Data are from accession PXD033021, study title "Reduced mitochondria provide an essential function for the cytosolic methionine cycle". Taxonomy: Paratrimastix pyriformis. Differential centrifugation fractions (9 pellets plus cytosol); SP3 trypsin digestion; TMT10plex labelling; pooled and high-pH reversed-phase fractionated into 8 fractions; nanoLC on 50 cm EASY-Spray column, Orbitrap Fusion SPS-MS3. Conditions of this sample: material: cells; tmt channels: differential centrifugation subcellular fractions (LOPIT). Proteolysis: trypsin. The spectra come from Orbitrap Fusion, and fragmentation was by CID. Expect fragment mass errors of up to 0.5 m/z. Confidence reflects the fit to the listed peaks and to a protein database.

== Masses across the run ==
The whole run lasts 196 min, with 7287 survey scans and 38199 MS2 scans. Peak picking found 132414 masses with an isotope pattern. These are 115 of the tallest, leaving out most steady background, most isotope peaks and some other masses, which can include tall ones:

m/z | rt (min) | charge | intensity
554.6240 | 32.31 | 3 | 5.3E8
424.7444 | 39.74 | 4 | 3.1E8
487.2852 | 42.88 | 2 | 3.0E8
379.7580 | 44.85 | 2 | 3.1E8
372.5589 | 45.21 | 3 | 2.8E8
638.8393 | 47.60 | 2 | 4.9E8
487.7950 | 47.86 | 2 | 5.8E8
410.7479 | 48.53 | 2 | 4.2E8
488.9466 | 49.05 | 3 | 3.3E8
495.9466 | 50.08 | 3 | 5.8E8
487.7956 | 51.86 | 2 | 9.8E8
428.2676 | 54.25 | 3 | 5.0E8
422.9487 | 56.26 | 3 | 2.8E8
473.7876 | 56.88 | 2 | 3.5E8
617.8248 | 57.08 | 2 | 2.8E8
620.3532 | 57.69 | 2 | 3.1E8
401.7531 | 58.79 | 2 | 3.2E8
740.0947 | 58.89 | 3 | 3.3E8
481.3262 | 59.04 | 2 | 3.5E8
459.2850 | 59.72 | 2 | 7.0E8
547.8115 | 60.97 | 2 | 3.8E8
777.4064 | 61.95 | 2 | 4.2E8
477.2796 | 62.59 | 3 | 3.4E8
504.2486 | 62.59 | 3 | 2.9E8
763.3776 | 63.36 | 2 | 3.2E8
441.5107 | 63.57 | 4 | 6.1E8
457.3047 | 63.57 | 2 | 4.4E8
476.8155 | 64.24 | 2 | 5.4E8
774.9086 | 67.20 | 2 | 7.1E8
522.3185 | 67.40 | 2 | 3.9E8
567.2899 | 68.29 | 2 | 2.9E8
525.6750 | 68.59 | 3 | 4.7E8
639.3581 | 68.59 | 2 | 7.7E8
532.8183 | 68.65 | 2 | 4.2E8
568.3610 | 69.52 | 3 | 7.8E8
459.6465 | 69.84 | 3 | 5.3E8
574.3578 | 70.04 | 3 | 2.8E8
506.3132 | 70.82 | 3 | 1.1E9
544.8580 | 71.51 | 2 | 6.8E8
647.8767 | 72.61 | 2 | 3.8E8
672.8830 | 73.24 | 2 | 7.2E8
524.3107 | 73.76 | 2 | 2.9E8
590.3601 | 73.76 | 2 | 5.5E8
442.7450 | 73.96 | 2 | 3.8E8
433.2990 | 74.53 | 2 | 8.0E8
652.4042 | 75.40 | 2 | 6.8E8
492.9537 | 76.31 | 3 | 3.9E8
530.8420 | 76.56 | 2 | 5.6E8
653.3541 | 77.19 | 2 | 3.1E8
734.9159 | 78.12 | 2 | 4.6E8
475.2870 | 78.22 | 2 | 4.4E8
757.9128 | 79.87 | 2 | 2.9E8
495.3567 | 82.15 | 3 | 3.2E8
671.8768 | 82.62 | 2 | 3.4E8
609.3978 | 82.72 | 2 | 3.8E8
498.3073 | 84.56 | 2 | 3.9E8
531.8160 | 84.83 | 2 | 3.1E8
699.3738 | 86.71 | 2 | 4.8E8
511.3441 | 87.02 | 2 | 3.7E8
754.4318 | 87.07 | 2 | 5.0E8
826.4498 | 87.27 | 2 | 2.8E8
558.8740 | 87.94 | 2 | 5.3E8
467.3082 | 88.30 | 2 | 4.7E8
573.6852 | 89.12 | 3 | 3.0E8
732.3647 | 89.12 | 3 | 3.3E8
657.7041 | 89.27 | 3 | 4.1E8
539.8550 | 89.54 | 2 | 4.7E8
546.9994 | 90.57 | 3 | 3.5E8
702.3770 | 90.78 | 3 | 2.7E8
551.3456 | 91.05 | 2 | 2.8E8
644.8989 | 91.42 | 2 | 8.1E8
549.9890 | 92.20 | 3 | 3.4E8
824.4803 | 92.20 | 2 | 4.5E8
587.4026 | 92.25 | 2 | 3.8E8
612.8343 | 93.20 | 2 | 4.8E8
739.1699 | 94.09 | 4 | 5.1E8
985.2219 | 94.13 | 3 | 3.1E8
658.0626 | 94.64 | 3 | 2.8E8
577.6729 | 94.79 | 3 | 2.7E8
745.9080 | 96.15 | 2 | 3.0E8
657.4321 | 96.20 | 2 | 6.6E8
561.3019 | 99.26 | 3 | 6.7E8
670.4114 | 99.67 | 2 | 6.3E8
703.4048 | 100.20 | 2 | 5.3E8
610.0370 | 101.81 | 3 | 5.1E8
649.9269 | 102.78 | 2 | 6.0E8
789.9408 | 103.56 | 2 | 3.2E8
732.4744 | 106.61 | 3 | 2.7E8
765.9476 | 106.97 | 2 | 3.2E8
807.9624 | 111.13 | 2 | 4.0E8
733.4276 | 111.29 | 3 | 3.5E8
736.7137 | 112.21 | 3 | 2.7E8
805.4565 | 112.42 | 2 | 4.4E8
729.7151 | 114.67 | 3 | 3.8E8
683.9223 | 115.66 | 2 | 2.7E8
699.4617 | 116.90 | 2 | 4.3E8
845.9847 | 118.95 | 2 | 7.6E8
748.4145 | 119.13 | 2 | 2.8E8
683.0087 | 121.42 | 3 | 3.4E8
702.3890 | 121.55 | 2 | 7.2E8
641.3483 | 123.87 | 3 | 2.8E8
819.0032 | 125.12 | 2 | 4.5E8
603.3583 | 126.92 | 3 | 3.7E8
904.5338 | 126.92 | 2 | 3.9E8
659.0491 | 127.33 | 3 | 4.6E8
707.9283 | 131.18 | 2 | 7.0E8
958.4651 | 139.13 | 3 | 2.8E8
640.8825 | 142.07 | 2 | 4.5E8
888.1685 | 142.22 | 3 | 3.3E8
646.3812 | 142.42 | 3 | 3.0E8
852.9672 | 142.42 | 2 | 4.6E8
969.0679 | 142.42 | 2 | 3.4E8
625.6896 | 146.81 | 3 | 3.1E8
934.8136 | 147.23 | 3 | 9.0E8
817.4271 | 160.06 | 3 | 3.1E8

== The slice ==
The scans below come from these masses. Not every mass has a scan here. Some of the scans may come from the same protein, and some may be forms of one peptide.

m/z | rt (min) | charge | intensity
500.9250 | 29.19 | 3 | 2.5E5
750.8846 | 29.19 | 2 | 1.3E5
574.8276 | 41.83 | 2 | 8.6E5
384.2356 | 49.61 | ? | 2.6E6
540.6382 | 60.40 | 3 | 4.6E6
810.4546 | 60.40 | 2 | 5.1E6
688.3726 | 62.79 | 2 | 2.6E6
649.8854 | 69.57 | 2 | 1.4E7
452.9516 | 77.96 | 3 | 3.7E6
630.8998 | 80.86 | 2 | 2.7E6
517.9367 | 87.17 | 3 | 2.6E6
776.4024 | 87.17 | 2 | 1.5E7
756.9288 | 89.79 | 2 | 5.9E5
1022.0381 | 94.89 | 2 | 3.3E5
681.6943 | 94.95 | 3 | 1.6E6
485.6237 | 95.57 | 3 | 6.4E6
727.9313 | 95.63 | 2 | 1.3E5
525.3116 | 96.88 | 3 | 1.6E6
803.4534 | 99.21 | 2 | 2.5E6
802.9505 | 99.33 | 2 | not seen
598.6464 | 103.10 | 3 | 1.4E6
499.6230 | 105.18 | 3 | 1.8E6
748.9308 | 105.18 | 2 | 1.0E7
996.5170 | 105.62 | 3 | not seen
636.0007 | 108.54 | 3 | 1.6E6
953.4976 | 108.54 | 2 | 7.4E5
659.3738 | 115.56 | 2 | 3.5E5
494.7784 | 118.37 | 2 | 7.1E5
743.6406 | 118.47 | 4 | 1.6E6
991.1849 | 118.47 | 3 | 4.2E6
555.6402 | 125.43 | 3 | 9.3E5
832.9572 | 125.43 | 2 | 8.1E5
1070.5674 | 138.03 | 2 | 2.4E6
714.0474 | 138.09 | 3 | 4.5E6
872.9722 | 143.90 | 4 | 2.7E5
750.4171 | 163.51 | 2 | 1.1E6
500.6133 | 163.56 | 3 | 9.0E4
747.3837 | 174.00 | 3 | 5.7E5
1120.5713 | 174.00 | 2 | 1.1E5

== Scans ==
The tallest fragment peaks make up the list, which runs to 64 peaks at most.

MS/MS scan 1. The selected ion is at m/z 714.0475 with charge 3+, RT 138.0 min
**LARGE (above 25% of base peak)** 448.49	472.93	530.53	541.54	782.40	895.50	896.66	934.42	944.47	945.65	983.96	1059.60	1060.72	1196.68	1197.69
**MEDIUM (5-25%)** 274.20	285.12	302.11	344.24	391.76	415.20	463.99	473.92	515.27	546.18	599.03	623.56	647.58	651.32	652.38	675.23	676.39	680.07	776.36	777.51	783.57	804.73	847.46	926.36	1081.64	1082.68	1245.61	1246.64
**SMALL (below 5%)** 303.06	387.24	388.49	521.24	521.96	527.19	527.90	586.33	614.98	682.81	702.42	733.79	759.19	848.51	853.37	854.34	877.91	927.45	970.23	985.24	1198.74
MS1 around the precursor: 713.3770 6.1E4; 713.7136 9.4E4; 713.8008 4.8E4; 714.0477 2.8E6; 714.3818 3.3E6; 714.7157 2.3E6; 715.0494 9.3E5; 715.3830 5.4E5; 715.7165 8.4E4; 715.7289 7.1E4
Peak labels: 274.20 -> y2; 344.24 -> b1; 387.24 -> y3; 391.76 -> b5(2+); 448.49 -> b6(2+); 472.93 -> y8(2+); 515.27 -> y4; 530.53 -> y9(2+); 599.03 -> b8(2+); 623.56 -> y10(2+); 647.58 -> b9(2+); 651.32 -> b4; 652.38 -> b4 isotope; 675.23 -> y5; 676.39 -> y5 isotope; 680.07 -> y11(2+); 682.81 -> b10(2+); 776.36 -> y6; 777.51 -> y6 isotope; 782.40 -> b5; 783.57 -> b5 isotope; 847.46 -> y7; 848.51 -> y7 isotope; 895.50 -> b6; 896.66 -> b6 isotope; 934.42 -> b14(2+); 944.47 -> y8; 945.65 -> y8 isotope; 983.96 -> b15(2+); 1059.60 -> y9; 1060.72 -> y9 isotope; 1081.64 -> b7; 1082.68 -> b7 isotope; 1196.68 -> b8; 1197.69 -> b8 isotope; 1245.61 -> y10
Proposed sequence: [+229.1629]-NPPIMLWDPATC[+57.0215]QLVR
Match confidence: confident, 99%
Protein: Microtubule-associated protein (PAPYR_3485, A0ABQ8USV7)

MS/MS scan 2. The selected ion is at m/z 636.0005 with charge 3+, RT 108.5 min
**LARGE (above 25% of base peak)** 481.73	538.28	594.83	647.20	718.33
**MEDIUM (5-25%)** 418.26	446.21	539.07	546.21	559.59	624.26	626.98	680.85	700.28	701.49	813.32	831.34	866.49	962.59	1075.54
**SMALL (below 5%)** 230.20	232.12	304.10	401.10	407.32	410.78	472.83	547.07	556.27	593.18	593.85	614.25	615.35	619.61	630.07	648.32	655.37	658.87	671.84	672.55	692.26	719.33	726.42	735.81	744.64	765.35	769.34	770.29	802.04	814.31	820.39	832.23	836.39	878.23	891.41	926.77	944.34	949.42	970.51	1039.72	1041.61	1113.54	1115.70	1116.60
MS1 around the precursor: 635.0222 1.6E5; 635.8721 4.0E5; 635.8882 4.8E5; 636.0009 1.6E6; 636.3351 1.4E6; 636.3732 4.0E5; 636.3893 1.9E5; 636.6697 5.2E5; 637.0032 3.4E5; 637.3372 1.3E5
Peak labels: 304.10 -> y2; 418.26 -> y3; 446.21 -> b6(2+); 481.73 -> b7(2+); 538.28 -> b8(2+); 546.21 -> y4; 547.07 -> y4 isotope; 594.83 -> b9(2+); 647.20 -> y5; 648.32 -> y5 isotope; 680.85 -> b11(2+); 700.28 -> y6-H2O; 718.33 -> y6; 719.33 -> y6 isotope; 765.35 -> y14(2+); 802.04 -> b13(2+); 813.32 -> y7-H2O; 814.31 -> y7-H2O isotope; 820.39 -> b5; 831.34 -> y7; 832.23 -> y7 isotope; 866.49 -> b14(2+); 891.41 -> b6; 962.59 -> b7; 1075.54 -> b8
Proposed sequence: [+229.1629]-FDEAQAALLATQNER
Match confidence: confident, 99%
Protein: Uncharacterized protein (PAPYR_5296, A0ABQ8UHS0)

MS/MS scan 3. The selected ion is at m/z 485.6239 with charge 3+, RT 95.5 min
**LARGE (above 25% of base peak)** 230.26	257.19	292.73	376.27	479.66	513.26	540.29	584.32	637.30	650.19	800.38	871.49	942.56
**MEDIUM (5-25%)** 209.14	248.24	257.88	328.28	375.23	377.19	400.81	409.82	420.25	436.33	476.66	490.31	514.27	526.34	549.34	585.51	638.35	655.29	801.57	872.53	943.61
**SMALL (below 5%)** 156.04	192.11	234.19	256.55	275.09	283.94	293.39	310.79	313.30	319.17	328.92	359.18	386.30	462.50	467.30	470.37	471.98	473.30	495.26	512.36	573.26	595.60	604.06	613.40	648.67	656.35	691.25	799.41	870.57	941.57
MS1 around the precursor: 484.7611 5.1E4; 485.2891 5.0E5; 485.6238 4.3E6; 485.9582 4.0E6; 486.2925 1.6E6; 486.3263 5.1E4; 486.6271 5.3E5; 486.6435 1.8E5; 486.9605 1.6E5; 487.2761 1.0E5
Peak labels: 257.19 -> y2(2+); 292.73 -> y3(2+); 328.28 -> y4(2+); 376.27 -> y1; 400.81 -> b4(2+); 409.82 -> y5(2+); 436.33 -> b5(2+); 479.66 -> parent-H2O(3+); 490.31 -> b2; 495.26 -> y2-H2O; 513.26 -> y2; 514.27 -> y2 isotope; 540.29 -> b7(2+) or y7(2+); 584.32 -> y3; 585.51 -> y3 isotope; 637.30 -> b3; 638.35 -> b3 isotope; 655.29 -> y4; 656.35 -> y4 isotope; 800.38 -> b4; 801.57 -> b4 isotope; 871.49 -> b5; 872.53 -> b5 isotope; 942.56 -> b6; 943.61 -> b6 isotope
Proposed sequence: [+229.1629]-FLFYAAHK[+229.1629]
Match confidence: confident, 99%
Protein: Actin-binding protein F (PAPYR_115, A0ABQ8UXR4)

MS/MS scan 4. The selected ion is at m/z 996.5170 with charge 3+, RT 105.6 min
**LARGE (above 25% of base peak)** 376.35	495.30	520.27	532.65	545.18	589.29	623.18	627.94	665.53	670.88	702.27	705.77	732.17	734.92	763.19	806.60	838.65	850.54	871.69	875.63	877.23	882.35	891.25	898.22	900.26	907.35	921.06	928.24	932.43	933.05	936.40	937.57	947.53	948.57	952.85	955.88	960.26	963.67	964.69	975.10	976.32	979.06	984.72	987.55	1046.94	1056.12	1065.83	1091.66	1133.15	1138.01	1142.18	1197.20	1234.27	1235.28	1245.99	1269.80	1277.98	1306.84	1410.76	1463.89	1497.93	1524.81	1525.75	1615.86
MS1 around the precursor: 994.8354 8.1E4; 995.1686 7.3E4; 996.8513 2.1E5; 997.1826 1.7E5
Peak labels: 376.35 -> y1; 520.27 -> y3; 763.19 -> b12(2+); 806.60 -> y6; 875.63 -> b15(2+); 882.35 -> b6; 1046.94 -> b18-H2O(2+); 1056.12 -> b18(2+); 1091.66 -> b19(2+); 1142.18 -> b20(2+); 1277.98 -> b23(2+); 1306.84 -> b24(2+); 1410.76 -> b11; 1463.89 -> y13; 1524.81 -> b12; 1525.75 -> b12 isotope
Proposed sequence: [+229.1629]-AHTDDILC[+57.0215]LAANPAGTM[+15.9949]IATGQSGK[+229.1629]
Match confidence: confident, 99%
Protein: Microtubule-associated protein (PAPYR_3485, A0ABQ8USV7)

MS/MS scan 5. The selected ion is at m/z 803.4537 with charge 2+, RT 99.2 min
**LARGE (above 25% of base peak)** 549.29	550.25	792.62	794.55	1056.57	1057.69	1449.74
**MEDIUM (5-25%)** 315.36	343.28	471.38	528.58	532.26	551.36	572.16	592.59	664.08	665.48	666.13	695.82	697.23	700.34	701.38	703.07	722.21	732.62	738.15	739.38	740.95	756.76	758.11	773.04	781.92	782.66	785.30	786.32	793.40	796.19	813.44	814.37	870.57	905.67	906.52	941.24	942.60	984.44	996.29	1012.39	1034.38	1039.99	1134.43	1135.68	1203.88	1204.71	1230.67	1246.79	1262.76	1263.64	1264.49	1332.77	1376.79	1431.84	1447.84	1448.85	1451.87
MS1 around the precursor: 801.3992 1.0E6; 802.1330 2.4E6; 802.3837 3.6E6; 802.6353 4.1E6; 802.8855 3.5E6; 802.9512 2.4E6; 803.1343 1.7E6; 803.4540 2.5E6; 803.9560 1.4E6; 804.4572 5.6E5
Peak labels: 315.36 -> a1; 343.28 -> b1; 471.38 -> b2; 532.26 -> y4-NH3; 549.29 -> y4; 572.16 -> b3; 700.34 -> b4; 794.55 -> parent-H2O(2+); 813.44 -> b5; 814.37 -> b5 isotope; 942.60 -> b6; 1034.38 -> y8; 1057.69 -> b7; 1135.68 -> y9; 1204.71 -> b8; 1263.64 -> y10; 1264.49 -> y10 isotope; 1332.77 -> b9; 1431.84 -> b10
Proposed sequence: [+229.1629]-LQTQLQ[+0.9840]DFQVR
Match confidence: possible, 55%
Close rivals: [+229.1629]-LQTQLQDFQ[+0.9840]VR, unlikely, 25%; something unlisted, unlikely, 20%
Protein: Uncharacterized protein (PAPYR_5296, A0ABQ8UHS0), if the peptide is right

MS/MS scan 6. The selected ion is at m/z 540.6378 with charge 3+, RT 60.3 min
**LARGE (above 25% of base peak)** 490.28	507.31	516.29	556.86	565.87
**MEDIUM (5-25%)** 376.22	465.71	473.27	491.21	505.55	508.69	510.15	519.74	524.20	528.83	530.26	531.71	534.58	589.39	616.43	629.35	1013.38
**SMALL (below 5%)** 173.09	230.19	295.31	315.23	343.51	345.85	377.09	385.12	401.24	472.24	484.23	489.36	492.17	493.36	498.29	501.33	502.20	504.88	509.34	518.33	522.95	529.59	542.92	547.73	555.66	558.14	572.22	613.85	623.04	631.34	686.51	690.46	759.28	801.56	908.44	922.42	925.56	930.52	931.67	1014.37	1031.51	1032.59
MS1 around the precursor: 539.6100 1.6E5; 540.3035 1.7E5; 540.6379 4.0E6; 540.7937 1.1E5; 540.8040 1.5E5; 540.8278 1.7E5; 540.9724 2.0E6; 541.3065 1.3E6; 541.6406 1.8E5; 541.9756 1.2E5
Peak labels: 295.31 -> y3(2+); 345.85 -> y4(2+); 376.22 -> y1; 377.09 -> y1 isotope; 465.71 -> b7(2+); 473.27 -> y2-NH3; 490.28 -> y2; 491.21 -> y2 isotope; 502.20 -> a3; 507.31 -> b8-H2O(2+); 516.29 -> b8(2+); 530.26 -> b3; 534.58 -> parent-H2O(3+); 556.86 -> b9-H2O(2+); 565.87 -> b9(2+); 589.39 -> y3; 613.85 -> b10-H2O(2+); 629.35 -> b4; 686.51 -> b5; 690.46 -> y4; 930.52 -> b7; 931.67 -> b7 isotope; 1031.51 -> b8; 1032.59 -> b8 isotope
Proposed sequence: [+229.1629]-TAQVGDETVNK[+229.1629]
Match confidence: confident, 99%
Protein: Actin-binding protein F (PAPYR_115, A0ABQ8UXR4)

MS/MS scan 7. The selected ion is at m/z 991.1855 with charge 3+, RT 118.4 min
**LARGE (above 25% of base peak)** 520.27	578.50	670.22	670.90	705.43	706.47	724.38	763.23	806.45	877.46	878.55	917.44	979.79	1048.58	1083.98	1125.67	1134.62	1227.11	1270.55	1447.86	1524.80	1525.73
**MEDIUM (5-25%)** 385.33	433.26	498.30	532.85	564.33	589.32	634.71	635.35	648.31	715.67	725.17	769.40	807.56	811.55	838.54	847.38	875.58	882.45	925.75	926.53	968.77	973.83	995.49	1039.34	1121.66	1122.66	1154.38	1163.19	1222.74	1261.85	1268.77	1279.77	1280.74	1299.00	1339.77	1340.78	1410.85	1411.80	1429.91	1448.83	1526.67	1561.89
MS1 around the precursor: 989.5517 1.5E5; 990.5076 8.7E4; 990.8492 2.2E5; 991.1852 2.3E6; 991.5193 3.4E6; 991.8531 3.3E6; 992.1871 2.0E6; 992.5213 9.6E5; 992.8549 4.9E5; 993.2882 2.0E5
Against scan 4, this peptide measures about 15.99 Da lighter. Recurring here: that scan's b6, b11, b12, b12(2+), b15(2+), y3 and y6. Moved by the same mass, divided by the ion's charge: that scan's b19(2+) to 1083.98, b24(2+) to 1299.00, y13 to 1447.86.
Peak labels: 385.33 -> b5(2+); 433.26 -> y2; 498.30 -> b7(2+); 520.27 -> y3; 578.50 -> b8(2+); 648.31 -> y4; 670.22 -> b10(2+); 705.43 -> y5; 724.38 -> y13(2+); 763.23 -> b12(2+); 769.40 -> b5; 806.45 -> y6; 807.56 -> y6 isotope; 811.55 -> b13(2+); 875.58 -> b15(2+); 877.46 -> y7; 878.55 -> y7 isotope; 882.45 -> b6; 995.49 -> b7; 1083.98 -> b19(2+); 1121.66 -> y9; 1122.66 -> y9 isotope; 1222.74 -> y10; 1227.11 -> b22(2+); 1268.77 -> b9; 1270.55 -> b23(2+); 1279.77 -> y11; 1280.74 -> y11 isotope; 1299.00 -> b24(2+); 1339.77 -> b10; 1340.78 -> b10 isotope; 1410.85 -> b11; 1411.80 -> b11 isotope; 1447.86 -> y13; 1448.83 -> y13 isotope; 1524.80 -> b12; 1525.73 -> b12 isotope; 1561.89 -> y14
Proposed sequence: [+229.1629]-AHTDDILC[+57.0215]LAANPAGTMIATGQSGK[+229.1629]
Match confidence: confident, 99%
Protein: Microtubule-associated protein (PAPYR_3485, A0ABQ8USV7)

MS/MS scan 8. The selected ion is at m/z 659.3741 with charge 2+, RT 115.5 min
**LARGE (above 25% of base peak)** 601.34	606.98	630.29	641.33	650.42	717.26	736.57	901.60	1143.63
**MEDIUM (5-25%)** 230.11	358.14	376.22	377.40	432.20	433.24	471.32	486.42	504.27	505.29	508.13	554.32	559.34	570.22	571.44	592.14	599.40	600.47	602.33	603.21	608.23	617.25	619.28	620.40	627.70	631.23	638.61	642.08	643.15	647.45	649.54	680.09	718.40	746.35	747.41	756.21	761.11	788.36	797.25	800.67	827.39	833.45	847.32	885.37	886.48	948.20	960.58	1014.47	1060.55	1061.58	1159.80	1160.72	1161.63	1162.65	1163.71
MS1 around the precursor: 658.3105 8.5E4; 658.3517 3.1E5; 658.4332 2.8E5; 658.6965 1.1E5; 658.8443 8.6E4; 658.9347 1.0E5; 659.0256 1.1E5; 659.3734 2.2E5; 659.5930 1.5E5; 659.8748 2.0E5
Peak labels: 358.14 -> b1; 471.32 -> b2; 601.34 -> y5; 650.42 -> parent-H2O(2+); 717.26 -> b4; 718.40 -> b4 isotope; 788.36 -> b5; 847.32 -> y7; 901.60 -> b6; 960.58 -> y8; 1014.47 -> b7; 1143.63 -> b8
Proposed sequence: [+229.1629]-QLMDALLER
Match confidence: confident, 99%
Protein: Uncharacterized protein (PAPYR_5296, A0ABQ8UHS0)

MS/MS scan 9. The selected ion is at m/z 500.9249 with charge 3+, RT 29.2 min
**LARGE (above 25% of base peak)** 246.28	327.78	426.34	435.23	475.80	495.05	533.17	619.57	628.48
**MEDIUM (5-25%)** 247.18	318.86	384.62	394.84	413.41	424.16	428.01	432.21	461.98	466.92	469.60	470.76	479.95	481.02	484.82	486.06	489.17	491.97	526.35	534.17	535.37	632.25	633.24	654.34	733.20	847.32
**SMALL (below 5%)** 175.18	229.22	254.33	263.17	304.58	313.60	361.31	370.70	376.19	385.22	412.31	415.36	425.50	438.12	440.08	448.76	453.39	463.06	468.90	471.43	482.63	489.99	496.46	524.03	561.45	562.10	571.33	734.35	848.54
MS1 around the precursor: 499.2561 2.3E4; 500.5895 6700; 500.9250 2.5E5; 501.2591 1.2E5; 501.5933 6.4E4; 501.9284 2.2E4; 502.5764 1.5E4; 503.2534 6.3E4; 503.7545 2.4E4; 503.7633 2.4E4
Peak labels: 175.18 -> y1; 327.78 -> b4(2+); 384.62 -> b5(2+); 424.16 -> b2 or y8(2+); 426.34 -> b6-H2O(2+); 432.21 -> y4; 435.23 -> b6(2+); 475.80 -> b7-H2O(2+); 484.82 -> b7(2+); 489.17 -> y9(2+); 495.05 -> parent-H2O(3+); 526.35 -> b8-H2O(2+); 533.17 -> y5; 534.17 -> y5 isotope; 628.48 -> b10(2+); 632.25 -> y6; 633.24 -> y6 isotope; 654.34 -> b4; 847.32 -> y8
Proposed sequence: [+229.1629]-GHTENTVTADAR
Match confidence: confident, 99%
Protein: Uncharacterized protein (PAPYR_5296, A0ABQ8UHS0)

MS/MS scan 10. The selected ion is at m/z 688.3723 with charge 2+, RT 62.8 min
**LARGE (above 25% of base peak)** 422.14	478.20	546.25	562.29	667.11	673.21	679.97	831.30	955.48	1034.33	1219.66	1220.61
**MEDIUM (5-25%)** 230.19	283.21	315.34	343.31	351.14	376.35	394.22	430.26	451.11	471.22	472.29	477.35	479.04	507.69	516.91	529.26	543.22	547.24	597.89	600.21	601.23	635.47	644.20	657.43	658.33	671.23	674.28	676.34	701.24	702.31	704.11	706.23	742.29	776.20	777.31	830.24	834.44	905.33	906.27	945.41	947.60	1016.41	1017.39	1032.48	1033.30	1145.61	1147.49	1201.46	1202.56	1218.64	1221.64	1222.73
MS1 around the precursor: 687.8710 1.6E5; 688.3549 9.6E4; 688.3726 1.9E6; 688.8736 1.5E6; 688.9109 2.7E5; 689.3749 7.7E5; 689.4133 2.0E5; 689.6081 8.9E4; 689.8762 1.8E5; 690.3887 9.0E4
Peak labels: 315.34 -> a1; 343.31 -> b1; 471.22 -> b2; 529.26 -> y5-NH3; 546.25 -> y5; 600.21 -> b3; 701.24 -> b4; 776.20 -> y7; 830.24 -> b5; 905.33 -> y8; 1016.41 -> y9-NH3; 1201.46 -> b9
Proposed sequence: [+229.1629]-LQETENSLGR
Match confidence: confident, 99%
Protein: Uncharacterized protein (PAPYR_5296, A0ABQ8UHS0)

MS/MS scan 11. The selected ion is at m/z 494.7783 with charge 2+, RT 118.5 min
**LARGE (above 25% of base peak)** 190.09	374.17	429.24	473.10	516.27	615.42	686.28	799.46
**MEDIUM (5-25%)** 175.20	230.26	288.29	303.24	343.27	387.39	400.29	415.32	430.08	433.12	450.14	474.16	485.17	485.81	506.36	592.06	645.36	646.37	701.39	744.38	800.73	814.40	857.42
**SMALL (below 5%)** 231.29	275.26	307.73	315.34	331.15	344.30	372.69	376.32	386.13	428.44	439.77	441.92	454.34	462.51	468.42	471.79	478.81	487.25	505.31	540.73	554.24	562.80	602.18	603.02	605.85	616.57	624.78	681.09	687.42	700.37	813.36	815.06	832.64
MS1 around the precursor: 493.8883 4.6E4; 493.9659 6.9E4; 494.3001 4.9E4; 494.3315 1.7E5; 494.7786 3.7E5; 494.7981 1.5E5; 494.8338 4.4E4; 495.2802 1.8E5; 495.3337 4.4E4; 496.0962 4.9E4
Peak labels: 175.20 -> y1; 190.09 -> b1; 275.26 -> a2; 288.29 -> y2; 303.24 -> b2; 374.17 -> b3; 387.39 -> y3; 400.29 -> y7(2+); 473.10 -> b4; 474.16 -> b4 isotope; 485.81 -> parent-H2O(2+); 516.27 -> y4; 602.18 -> b5; 615.42 -> y5; 616.57 -> y5 isotope; 686.28 -> y6; 687.42 -> y6 isotope; 701.39 -> b6; 799.46 -> y7; 814.40 -> b7
Proposed sequence: [+42.0106]-M[+15.9949]LAVEVLR
Match confidence: confident, 99%
Protein: Microtubule-associated protein (PAPYR_3485, A0ABQ8USV7)

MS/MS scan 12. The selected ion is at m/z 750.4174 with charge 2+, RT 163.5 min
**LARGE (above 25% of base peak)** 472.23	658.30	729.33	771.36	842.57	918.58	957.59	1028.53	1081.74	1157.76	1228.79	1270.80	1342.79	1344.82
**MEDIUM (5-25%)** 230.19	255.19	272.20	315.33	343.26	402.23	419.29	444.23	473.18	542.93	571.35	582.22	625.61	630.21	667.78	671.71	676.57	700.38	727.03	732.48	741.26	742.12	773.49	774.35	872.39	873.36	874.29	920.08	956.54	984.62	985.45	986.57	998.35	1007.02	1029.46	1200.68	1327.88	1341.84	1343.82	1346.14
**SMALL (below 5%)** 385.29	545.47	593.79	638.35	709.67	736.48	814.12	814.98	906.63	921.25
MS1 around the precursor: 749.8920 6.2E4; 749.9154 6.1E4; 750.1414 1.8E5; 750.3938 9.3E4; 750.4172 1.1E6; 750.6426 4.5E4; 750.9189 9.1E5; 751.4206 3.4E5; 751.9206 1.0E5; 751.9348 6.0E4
Peak labels: 255.19 -> y2-NH3; 272.20 -> y2; 315.33 -> a1; 343.26 -> b1; 402.23 -> y3-NH3; 419.29 -> y3; 444.23 -> a2; 472.23 -> b2; 473.18 -> b2 isotope; 582.22 -> y4; 630.21 -> a3; 658.30 -> b3; 729.33 -> y5; 741.26 -> parent-H2O(2+); 771.36 -> b4; 842.57 -> y6; 918.58 -> b5; 1028.53 -> y7; 1029.46 -> y7 isotope; 1081.74 -> b6; 1157.76 -> y8; 1200.68 -> a7; 1228.79 -> b7
Proposed sequence: [+229.1629]-LEWLFYFPR
Match confidence: confident, 99%
Protein: Actin-binding protein F (PAPYR_115, A0ABQ8UXR4)

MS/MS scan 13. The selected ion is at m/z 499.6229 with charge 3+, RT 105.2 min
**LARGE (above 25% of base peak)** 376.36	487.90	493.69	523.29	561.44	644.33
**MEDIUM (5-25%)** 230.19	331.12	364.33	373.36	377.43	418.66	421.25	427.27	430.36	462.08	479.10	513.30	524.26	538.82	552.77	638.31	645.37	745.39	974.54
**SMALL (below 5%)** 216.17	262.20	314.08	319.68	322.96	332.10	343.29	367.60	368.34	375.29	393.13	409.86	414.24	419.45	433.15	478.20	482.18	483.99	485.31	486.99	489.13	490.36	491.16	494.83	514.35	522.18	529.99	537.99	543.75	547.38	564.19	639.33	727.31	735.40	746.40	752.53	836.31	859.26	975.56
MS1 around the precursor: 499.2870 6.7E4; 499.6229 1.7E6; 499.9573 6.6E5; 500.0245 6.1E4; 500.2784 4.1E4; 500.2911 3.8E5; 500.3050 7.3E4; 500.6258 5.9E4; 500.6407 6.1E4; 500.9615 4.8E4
Peak labels: 262.20 -> y2(2+); 319.68 -> y3(2+); 343.29 -> b1; 373.36 -> b5(2+); 376.36 -> y1; 377.43 -> y1 isotope; 414.24 -> b2; 418.66 -> y5-NH3(2+) or y5-H2O(2+); 421.25 -> b6-H2O(2+); 427.27 -> y5(2+); 430.36 -> b6(2+); 487.90 -> b7(2+); 493.69 -> parent-H2O(3+); 513.30 -> b3; 514.35 -> b3 isotope; 523.29 -> y2; 524.26 -> y2 isotope; 552.77 -> b8-H2O(2+) or b8-NH3(2+); 561.44 -> b8(2+); 638.31 -> y3; 639.33 -> y3 isotope; 644.33 -> b4; 645.37 -> b4 isotope; 745.39 -> b5; 746.40 -> b5 isotope; 974.54 -> b7; 975.56 -> b7 isotope
Proposed sequence: [+229.1629]-LAVMTNDFK[+229.1629]
Match confidence: confident, 99%
Protein: proteasome endopeptidase complex (PAPYR_6527, A0ABQ8UHD8)

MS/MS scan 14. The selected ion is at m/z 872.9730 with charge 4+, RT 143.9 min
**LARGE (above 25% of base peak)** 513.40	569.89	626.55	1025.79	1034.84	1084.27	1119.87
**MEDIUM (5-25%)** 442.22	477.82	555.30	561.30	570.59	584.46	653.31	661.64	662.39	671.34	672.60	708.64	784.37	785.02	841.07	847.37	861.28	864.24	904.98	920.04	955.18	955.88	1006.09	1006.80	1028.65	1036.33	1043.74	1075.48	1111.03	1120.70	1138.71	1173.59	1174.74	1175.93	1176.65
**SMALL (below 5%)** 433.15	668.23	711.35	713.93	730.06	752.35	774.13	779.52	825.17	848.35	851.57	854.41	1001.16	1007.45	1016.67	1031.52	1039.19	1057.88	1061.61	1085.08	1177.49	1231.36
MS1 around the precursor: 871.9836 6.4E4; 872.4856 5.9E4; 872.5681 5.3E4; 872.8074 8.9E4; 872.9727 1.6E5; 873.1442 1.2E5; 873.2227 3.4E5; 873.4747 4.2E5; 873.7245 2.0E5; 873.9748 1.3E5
Peak labels: 477.82 -> b8(2+); 513.40 -> b9(2+); 569.89 -> b10(2+); 584.46 -> b4; 626.55 -> b11(2+); 671.34 -> b5 or y18(3+); 841.07 -> b16(2+); 904.98 -> y16(2+); 955.88 -> y17(2+); 1006.09 -> y18(2+); 1025.79 -> b9 or y19-H2O(2+); 1031.52 -> y9; 1034.84 -> y19(2+); 1084.27 -> y20(2+); 1119.87 -> y21(2+); 1138.71 -> b10; 1173.59 -> b22(2+)
Proposed sequence: [+229.1629]-AVAISPDAALLAVGTTDGHLELLETATMHSVR
Match confidence: confident, 99%
Protein: Microtubule-associated protein (PAPYR_3485, A0ABQ8USV7)

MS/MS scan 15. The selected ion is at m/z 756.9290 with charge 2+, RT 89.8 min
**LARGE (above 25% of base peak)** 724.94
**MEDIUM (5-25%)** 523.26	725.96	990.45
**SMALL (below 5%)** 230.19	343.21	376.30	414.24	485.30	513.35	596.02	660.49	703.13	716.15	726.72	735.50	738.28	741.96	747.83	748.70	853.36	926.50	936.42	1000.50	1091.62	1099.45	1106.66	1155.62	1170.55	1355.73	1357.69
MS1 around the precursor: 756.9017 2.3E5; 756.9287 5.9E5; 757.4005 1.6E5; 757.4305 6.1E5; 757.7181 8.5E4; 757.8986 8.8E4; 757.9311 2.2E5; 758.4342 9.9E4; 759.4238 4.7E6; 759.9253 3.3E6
Relative to scan 13, the neutral mass is about 16.00 Da heavier. Shared peaks include that scan's b1, b2, b3 and y2. Moved by the same mass: scan 13's b7 to 990.45.
Peak labels: 343.21 -> b1; 414.24 -> b2; 485.30 -> a3; 513.35 -> b3; 523.26 -> y2; 735.50 -> y4-NH3; 747.83 -> parent-H2O(2+); 990.45 -> b7
Proposed sequence: [+229.1629]-LAVM[+15.9949]TNDFK[+229.1629]
Match confidence: confident, 99%
Protein: proteasome endopeptidase complex (PAPYR_6527, A0ABQ8UHD8)

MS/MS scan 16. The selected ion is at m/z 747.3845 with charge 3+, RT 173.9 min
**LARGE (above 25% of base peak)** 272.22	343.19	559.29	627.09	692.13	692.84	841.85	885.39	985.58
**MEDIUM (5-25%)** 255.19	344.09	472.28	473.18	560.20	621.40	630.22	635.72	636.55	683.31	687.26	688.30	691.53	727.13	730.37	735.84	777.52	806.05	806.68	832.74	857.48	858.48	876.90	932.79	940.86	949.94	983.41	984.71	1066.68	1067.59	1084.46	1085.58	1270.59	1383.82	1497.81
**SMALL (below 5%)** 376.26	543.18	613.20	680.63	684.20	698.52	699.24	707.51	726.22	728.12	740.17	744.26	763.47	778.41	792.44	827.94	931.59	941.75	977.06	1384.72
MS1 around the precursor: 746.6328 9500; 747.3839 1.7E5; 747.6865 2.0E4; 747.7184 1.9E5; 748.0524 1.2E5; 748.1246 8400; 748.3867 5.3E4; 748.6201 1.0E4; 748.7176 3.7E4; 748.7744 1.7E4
Peak labels: 255.19 -> y2-NH3; 272.22 -> y2; 343.19 -> y3; 472.28 -> y4; 473.18 -> y4 isotope; 559.29 -> y5; 560.20 -> y5 isotope; 613.20 -> y6-NH3; 630.22 -> y6; 635.72 -> b8(2+); 683.31 -> b9-H2O(2+); 687.26 -> y7; 688.30 -> y7 isotope; 692.84 -> b9(2+); 744.26 -> y8; 777.52 -> b11(2+); 806.05 -> b12(2+); 841.85 -> b13(2+); 857.48 -> y9; 858.48 -> y9 isotope; 885.39 -> b14(2+); 983.41 -> b6; 1084.46 -> b7; 1085.58 -> b7 isotope; 1270.59 -> b8; 1383.82 -> b9; 1384.72 -> b9 isotope
Proposed sequence: [+229.1629]-FWADYATWLLGGASEAPR
Match confidence: confident, 99%
Protein: Actin-binding protein F (PAPYR_115, A0ABQ8UXR4)

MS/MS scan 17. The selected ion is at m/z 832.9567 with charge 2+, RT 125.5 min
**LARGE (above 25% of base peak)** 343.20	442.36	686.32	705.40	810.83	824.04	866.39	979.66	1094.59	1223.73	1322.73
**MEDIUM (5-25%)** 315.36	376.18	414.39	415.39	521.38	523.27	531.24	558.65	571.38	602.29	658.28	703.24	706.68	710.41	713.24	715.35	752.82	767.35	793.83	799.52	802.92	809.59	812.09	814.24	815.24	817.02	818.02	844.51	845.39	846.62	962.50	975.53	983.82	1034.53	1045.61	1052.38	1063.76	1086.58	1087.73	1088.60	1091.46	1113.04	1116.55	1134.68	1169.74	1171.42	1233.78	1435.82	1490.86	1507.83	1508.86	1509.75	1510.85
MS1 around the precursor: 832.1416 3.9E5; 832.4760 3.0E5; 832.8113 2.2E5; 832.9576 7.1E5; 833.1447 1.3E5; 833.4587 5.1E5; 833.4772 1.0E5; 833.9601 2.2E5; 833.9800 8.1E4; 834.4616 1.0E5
Peak labels: 315.36 -> a1; 343.20 -> b1; 414.39 -> a2; 442.36 -> b2; 531.24 -> y4; 571.38 -> b3; 602.29 -> y5; 686.32 -> b4; 799.52 -> b5; 824.04 -> parent-H2O(2+); 866.39 -> y7; 962.50 -> b6 or y8-NH3; 979.66 -> y8; 1045.61 -> b7-H2O; 1063.76 -> b7; 1094.59 -> y9; 1116.55 -> b8-H2O; 1134.68 -> b8; 1223.73 -> y10; 1233.78 -> b9; 1322.73 -> y11; 1490.86 -> b11
Proposed sequence: [+229.1629]-LVEDLYTAVQER
Match confidence: confident, 99%
Protein: Uncharacterized protein (PAPYR_5296, A0ABQ8UHS0)

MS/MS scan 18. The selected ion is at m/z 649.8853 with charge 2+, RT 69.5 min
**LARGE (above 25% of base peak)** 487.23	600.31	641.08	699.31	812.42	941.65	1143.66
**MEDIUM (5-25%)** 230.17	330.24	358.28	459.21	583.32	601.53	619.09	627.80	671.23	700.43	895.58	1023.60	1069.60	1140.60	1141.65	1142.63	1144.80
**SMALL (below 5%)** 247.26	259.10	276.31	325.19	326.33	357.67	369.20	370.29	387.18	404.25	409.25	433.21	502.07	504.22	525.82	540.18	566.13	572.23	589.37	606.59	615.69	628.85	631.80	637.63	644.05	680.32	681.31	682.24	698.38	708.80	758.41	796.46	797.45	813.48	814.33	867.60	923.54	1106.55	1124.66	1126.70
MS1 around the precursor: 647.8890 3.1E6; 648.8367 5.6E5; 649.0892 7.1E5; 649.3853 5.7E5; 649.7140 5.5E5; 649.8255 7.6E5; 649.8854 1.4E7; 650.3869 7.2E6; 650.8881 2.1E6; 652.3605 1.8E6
Peak labels: 259.10 -> y2-NH3; 330.24 -> a1; 358.28 -> b1; 387.18 -> y3-NH3; 404.25 -> y3; 459.21 -> a2; 487.23 -> b2; 583.32 -> b3-NH3 or y5-NH3; 600.31 -> y5 or b3; 641.08 -> parent-H2O(2+); 699.31 -> y6; 700.43 -> y6 isotope; 796.46 -> b5; 812.42 -> y7; 813.48 -> y7 isotope; 895.58 -> b6; 923.54 -> y8-H2O; 941.65 -> y8; 1023.60 -> b7; 1124.66 -> b8
Proposed sequence: [+229.1629]-QELVPVQTR
Match confidence: confident, 99%
Protein: Actin-binding protein F (PAPYR_115, A0ABQ8UXR4)

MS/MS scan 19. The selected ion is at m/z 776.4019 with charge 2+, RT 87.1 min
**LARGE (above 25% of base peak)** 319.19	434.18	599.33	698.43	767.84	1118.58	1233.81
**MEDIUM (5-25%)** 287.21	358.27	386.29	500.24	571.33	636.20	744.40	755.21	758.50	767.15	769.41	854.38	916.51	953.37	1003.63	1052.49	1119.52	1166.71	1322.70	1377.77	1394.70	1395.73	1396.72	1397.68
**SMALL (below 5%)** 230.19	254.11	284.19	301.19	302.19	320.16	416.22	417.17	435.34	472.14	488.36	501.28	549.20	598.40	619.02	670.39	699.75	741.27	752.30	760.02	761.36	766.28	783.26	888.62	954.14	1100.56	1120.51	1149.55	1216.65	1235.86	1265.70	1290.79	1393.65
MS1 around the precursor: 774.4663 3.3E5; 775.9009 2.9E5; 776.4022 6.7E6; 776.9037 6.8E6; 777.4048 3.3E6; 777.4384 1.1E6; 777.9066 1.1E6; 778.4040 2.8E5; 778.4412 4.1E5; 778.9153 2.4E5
Peak labels: 287.21 -> b1; 301.19 -> y3-H2O; 319.19 -> y3; 358.27 -> a2; 386.29 -> b2; 416.22 -> y4-H2O; 417.17 -> y4-NH3; 434.18 -> y4; 435.34 -> y4 isotope; 500.24 -> b3; 501.28 -> b3 isotope; 549.20 -> y5; 571.33 -> a4; 599.33 -> b4; 636.20 -> y6; 670.39 -> a5; 698.43 -> b5; 766.28 -> y7-NH3; 767.15 -> parent-H2O(2+); 769.41 -> b6; 783.26 -> y7; 854.38 -> y8; 888.62 -> a7; 916.51 -> b7; 953.37 -> y9; 1003.63 -> b8; 1052.49 -> y10; 1100.56 -> b9-H2O; 1118.58 -> b9; 1119.52 -> b9 isotope; 1149.55 -> y11-NH3; 1166.71 -> y11; 1216.65 -> b10-NH3; 1233.81 -> b10; 1265.70 -> y12; 1290.79 -> b11; 1377.77 -> b12
Proposed sequence: [+229.1629]-GVNVVAFSDDGSR
Match confidence: confident, 99%
Protein: Microtubule-associated protein (PAPYR_3485, A0ABQ8USV7)

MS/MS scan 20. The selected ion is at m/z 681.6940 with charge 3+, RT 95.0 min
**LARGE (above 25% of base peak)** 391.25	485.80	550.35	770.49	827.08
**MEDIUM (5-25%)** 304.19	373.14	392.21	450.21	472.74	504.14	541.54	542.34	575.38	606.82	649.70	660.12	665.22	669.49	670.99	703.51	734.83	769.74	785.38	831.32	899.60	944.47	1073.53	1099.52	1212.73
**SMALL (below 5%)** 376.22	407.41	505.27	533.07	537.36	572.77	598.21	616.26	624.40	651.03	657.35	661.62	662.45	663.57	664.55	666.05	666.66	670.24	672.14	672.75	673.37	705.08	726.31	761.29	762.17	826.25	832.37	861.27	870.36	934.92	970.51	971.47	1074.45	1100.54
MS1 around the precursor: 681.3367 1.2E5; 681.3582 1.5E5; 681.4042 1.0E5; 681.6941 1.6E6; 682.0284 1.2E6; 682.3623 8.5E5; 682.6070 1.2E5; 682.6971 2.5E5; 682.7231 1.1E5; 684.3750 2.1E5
Peak labels: 304.19 -> y2; 373.14 -> y3-H2O; 391.25 -> y3; 392.21 -> y3 isotope; 472.74 -> y8(2+); 485.80 -> b7(2+); 504.14 -> y4; 505.27 -> y4 isotope; 537.36 -> y9(2+); 541.54 -> b8-H2O(2+); 550.35 -> b8(2+); 572.77 -> y10(2+); 575.38 -> y5; 606.82 -> b9(2+); 657.35 -> b4; 670.99 -> b10(2+); 703.51 -> y6; 734.83 -> b11(2+); 770.49 -> b12(2+); 785.38 -> b5; 827.08 -> b13(2+); 831.32 -> y7; 832.37 -> y7 isotope; 899.60 -> b6; 944.47 -> y8; 970.51 -> b7; 971.47 -> b7 isotope; 1073.53 -> y9; 1074.45 -> y9 isotope; 1099.52 -> b8; 1100.54 -> b8 isotope; 1212.73 -> b9
Proposed sequence: [+229.1629]-ALQDQNAELQQALSER
Match confidence: confident, 99%
Protein: Uncharacterized protein (PAPYR_5296, A0ABQ8UHS0)

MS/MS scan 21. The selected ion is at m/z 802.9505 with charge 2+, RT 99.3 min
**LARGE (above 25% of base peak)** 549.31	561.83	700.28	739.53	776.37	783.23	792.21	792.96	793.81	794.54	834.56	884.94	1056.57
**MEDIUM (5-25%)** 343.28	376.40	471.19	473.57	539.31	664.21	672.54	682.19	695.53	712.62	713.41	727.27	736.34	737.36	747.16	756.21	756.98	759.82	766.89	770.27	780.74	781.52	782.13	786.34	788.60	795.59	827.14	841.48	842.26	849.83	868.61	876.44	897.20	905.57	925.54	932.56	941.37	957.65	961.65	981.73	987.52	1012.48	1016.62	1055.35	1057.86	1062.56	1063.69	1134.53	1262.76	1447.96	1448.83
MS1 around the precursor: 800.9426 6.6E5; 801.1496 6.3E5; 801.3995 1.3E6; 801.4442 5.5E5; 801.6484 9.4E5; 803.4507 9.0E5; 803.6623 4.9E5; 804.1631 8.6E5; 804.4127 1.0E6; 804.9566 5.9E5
Peak labels: 343.28 -> b1; 471.19 -> b2; 549.31 -> y4; 664.21 -> y5; 672.54 -> a4; 700.28 -> b4; 792.21 -> y6; 793.81 -> parent-H2O(2+); 905.57 -> y7; 941.37 -> b6; 1056.57 -> b7; 1134.53 -> y9; 1262.76 -> y10
Proposed sequence: [+229.1629]-LQTQLQDFQVR
Match confidence: confident, 99%
Protein: Uncharacterized protein (PAPYR_5296, A0ABQ8UHS0)

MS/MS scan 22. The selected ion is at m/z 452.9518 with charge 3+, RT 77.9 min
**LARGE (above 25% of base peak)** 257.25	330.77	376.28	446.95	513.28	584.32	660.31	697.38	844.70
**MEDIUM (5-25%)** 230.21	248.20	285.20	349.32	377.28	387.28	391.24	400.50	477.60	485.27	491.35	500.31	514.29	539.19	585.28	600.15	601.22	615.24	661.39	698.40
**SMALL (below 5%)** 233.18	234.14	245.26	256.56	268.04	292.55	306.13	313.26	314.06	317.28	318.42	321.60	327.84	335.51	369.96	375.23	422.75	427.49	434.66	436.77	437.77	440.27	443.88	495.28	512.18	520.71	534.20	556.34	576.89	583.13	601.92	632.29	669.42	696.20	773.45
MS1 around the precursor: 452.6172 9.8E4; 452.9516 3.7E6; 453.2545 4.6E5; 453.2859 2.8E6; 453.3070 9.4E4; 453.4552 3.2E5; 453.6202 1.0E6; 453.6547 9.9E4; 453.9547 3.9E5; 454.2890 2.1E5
Peak labels: 257.25 -> y2(2+); 317.28 -> b1; 330.77 -> y3(2+); 349.32 -> b5(2+); 376.28 -> y1; 377.28 -> y1 isotope; 387.28 -> y4(2+); 422.75 -> b6(2+); 436.77 -> y5(2+); 446.95 -> parent-H2O(3+); 485.27 -> b3; 491.35 -> b7(2+); 495.28 -> y2-H2O; 513.28 -> y2; 514.29 -> y2 isotope; 584.32 -> b4; 585.28 -> b4 isotope; 660.31 -> y3; 661.39 -> y3 isotope; 697.38 -> b5; 698.40 -> b5 isotope; 773.45 -> y4
Proposed sequence: [+229.1629]-SPAVLFHK[+229.1629]
Match confidence: confident, 99%
Protein: Actin-binding protein F (PAPYR_115, A0ABQ8UXR4)

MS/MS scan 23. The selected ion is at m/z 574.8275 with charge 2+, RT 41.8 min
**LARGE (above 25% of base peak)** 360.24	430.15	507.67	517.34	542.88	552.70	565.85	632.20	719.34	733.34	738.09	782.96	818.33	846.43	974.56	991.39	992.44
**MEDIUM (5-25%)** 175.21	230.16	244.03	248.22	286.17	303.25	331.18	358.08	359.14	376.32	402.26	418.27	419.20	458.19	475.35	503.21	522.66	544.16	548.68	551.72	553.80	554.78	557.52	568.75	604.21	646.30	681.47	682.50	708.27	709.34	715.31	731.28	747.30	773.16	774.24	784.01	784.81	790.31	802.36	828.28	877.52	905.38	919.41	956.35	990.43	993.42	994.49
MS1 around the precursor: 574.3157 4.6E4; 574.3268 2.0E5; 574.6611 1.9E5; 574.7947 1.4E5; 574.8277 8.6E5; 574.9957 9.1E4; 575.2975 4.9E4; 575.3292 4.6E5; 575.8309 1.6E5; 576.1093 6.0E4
Peak labels: 175.21 -> y1; 286.17 -> y2-NH3; 303.25 -> y2 or a1; 331.18 -> b1; 402.26 -> b2; 475.35 -> a3; 503.21 -> b3; 517.34 -> y4; 565.85 -> parent-H2O(2+); 604.21 -> a4; 632.20 -> b4; 646.30 -> y5; 715.31 -> b5-H2O; 733.34 -> b5; 747.30 -> y6; 818.33 -> y7; 828.28 -> b6-H2O; 846.43 -> b6; 956.35 -> b7-H2O; 974.56 -> b7
Proposed sequence: [+229.1629]-TATETLQR
Match confidence: confident, 99%
Protein: Uncharacterized protein (PAPYR_5296, A0ABQ8UHS0)

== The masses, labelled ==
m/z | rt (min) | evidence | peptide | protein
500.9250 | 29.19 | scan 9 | [+229.1629]-GHTENTVTADAR | Uncharacterized protein (A0ABQ8UHS0)
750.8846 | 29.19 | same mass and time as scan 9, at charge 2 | [+229.1629]-GHTENTVTADAR | Uncharacterized protein (A0ABQ8UHS0)
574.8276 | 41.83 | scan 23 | [+229.1629]-TATETLQR | Uncharacterized protein (A0ABQ8UHS0)
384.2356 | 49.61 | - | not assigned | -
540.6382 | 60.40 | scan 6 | [+229.1629]-TAQVGDETVNK[+229.1629] | Actin-binding protein F (A0ABQ8UXR4)
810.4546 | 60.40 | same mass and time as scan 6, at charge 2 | [+229.1629]-TAQVGDETVNK[+229.1629] | Actin-binding protein F (A0ABQ8UXR4)
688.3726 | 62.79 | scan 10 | [+229.1629]-LQETENSLGR | Uncharacterized protein (A0ABQ8UHS0)
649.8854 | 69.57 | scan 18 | [+229.1629]-QELVPVQTR | Actin-binding protein F (A0ABQ8UXR4)
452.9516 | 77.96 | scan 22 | [+229.1629]-SPAVLFHK[+229.1629] | Actin-binding protein F (A0ABQ8UXR4)
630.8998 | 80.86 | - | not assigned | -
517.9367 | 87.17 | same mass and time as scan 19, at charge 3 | [+229.1629]-GVNVVAFSDDGSR | Microtubule-associated protein (A0ABQ8USV7)
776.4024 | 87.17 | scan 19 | [+229.1629]-GVNVVAFSDDGSR | Microtubule-associated protein (A0ABQ8USV7)
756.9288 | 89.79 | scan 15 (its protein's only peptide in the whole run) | [+229.1629]-LAVM[+15.9949]TNDFK[+229.1629] | proteasome endopeptidase complex (A0ABQ8UHD8) (rests on one peptide)
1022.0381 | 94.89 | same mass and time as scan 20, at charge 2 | [+229.1629]-ALQDQNAELQQALSER | Uncharacterized protein (A0ABQ8UHS0)
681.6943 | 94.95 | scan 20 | [+229.1629]-ALQDQNAELQQALSER | Uncharacterized protein (A0ABQ8UHS0)
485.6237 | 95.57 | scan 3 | [+229.1629]-FLFYAAHK[+229.1629] | Actin-binding protein F (A0ABQ8UXR4)
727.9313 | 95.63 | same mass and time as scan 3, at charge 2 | [+229.1629]-FLFYAAHK[+229.1629] | Actin-binding protein F (A0ABQ8UXR4)
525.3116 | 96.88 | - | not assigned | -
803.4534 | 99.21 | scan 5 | [+229.1629]-LQTQLQ[+0.9840]DFQVR (uncertain) | Uncharacterized protein (A0ABQ8UHS0), if the peptide is right
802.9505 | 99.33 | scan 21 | [+229.1629]-LQTQLQDFQVR | Uncharacterized protein (A0ABQ8UHS0)
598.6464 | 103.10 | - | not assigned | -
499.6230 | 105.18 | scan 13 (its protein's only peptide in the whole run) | [+229.1629]-LAVMTNDFK[+229.1629] | proteasome endopeptidase complex (A0ABQ8UHD8) (rests on one peptide)
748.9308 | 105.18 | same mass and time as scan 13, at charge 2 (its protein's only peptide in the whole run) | [+229.1629]-LAVMTNDFK[+229.1629] | proteasome endopeptidase complex (A0ABQ8UHD8) (rests on one peptide)
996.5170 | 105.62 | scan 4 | [+229.1629]-AHTDDILC[+57.0215]LAANPAGTM[+15.9949]IATGQSGK[+229.1629] | Microtubule-associated protein (A0ABQ8USV7)
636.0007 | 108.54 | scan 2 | [+229.1629]-FDEAQAALLATQNER | Uncharacterized protein (A0ABQ8UHS0)
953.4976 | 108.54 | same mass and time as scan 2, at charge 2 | [+229.1629]-FDEAQAALLATQNER | Uncharacterized protein (A0ABQ8UHS0)
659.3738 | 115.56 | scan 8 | [+229.1629]-QLMDALLER | Uncharacterized protein (A0ABQ8UHS0)
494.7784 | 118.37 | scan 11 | [+42.0106]-M[+15.9949]LAVEVLR | Microtubule-associated protein (A0ABQ8USV7)
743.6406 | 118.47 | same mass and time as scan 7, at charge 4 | [+229.1629]-AHTDDILC[+57.0215]LAANPAGTMIATGQSGK[+229.1629] | Microtubule-associated protein (A0ABQ8USV7)
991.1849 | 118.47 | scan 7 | [+229.1629]-AHTDDILC[+57.0215]LAANPAGTMIATGQSGK[+229.1629] | Microtubule-associated protein (A0ABQ8USV7)
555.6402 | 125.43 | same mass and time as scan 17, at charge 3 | [+229.1629]-LVEDLYTAVQER | Uncharacterized protein (A0ABQ8UHS0)
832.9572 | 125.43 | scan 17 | [+229.1629]-LVEDLYTAVQER | Uncharacterized protein (A0ABQ8UHS0)
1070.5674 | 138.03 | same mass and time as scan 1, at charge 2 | [+229.1629]-NPPIMLWDPATC[+57.0215]QLVR | Microtubule-associated protein (A0ABQ8USV7)
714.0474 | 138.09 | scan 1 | [+229.1629]-NPPIMLWDPATC[+57.0215]QLVR | Microtubule-associated protein (A0ABQ8USV7)
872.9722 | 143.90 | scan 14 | [+229.1629]-AVAISPDAALLAVGTTDGHLELLETATMHSVR | Microtubule-associated protein (A0ABQ8USV7)
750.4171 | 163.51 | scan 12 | [+229.1629]-LEWLFYFPR | Actin-binding protein F (A0ABQ8UXR4)
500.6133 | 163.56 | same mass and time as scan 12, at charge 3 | [+229.1629]-LEWLFYFPR | Actin-binding protein F (A0ABQ8UXR4)
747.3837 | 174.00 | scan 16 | [+229.1629]-FWADYATWLLGGASEAPR | Actin-binding protein F (A0ABQ8UXR4)
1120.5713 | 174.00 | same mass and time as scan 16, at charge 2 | [+229.1629]-FWADYATWLLGGASEAPR | Actin-binding protein F (A0ABQ8UXR4)

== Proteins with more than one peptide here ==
- Scans 1, 4, 7, 11, 14 and 19: 5 peptides of Microtubule-associated protein (PAPYR_3485, A0ABQ8USV7). These scans cover residues 1-8, 230-270, 279-291 and 615-646 of its 841 residues.
- Scans 2, 8, 9, 10, 17, 20, 21 and 23: 8 peptides of Uncharacterized protein (PAPYR_5296, A0ABQ8UHS0). These scans cover residues 543-554, 1021-1035, 1058-1065, 1145-1154, 1212-1222, 1370-1378, 1432-1443 and 2067-2082 of its 2769 residues. Scan 5 may belong here too.
- Scans 3, 6, 12, 16, 18 and 22: 6 peptides of Actin-binding protein F (PAPYR_115, A0ABQ8UXR4). These scans cover residues 1635-1652, 1705-1712, 1739-1749, 1814-1822, 1960-1968 and 2014-2021 of its 2416 residues.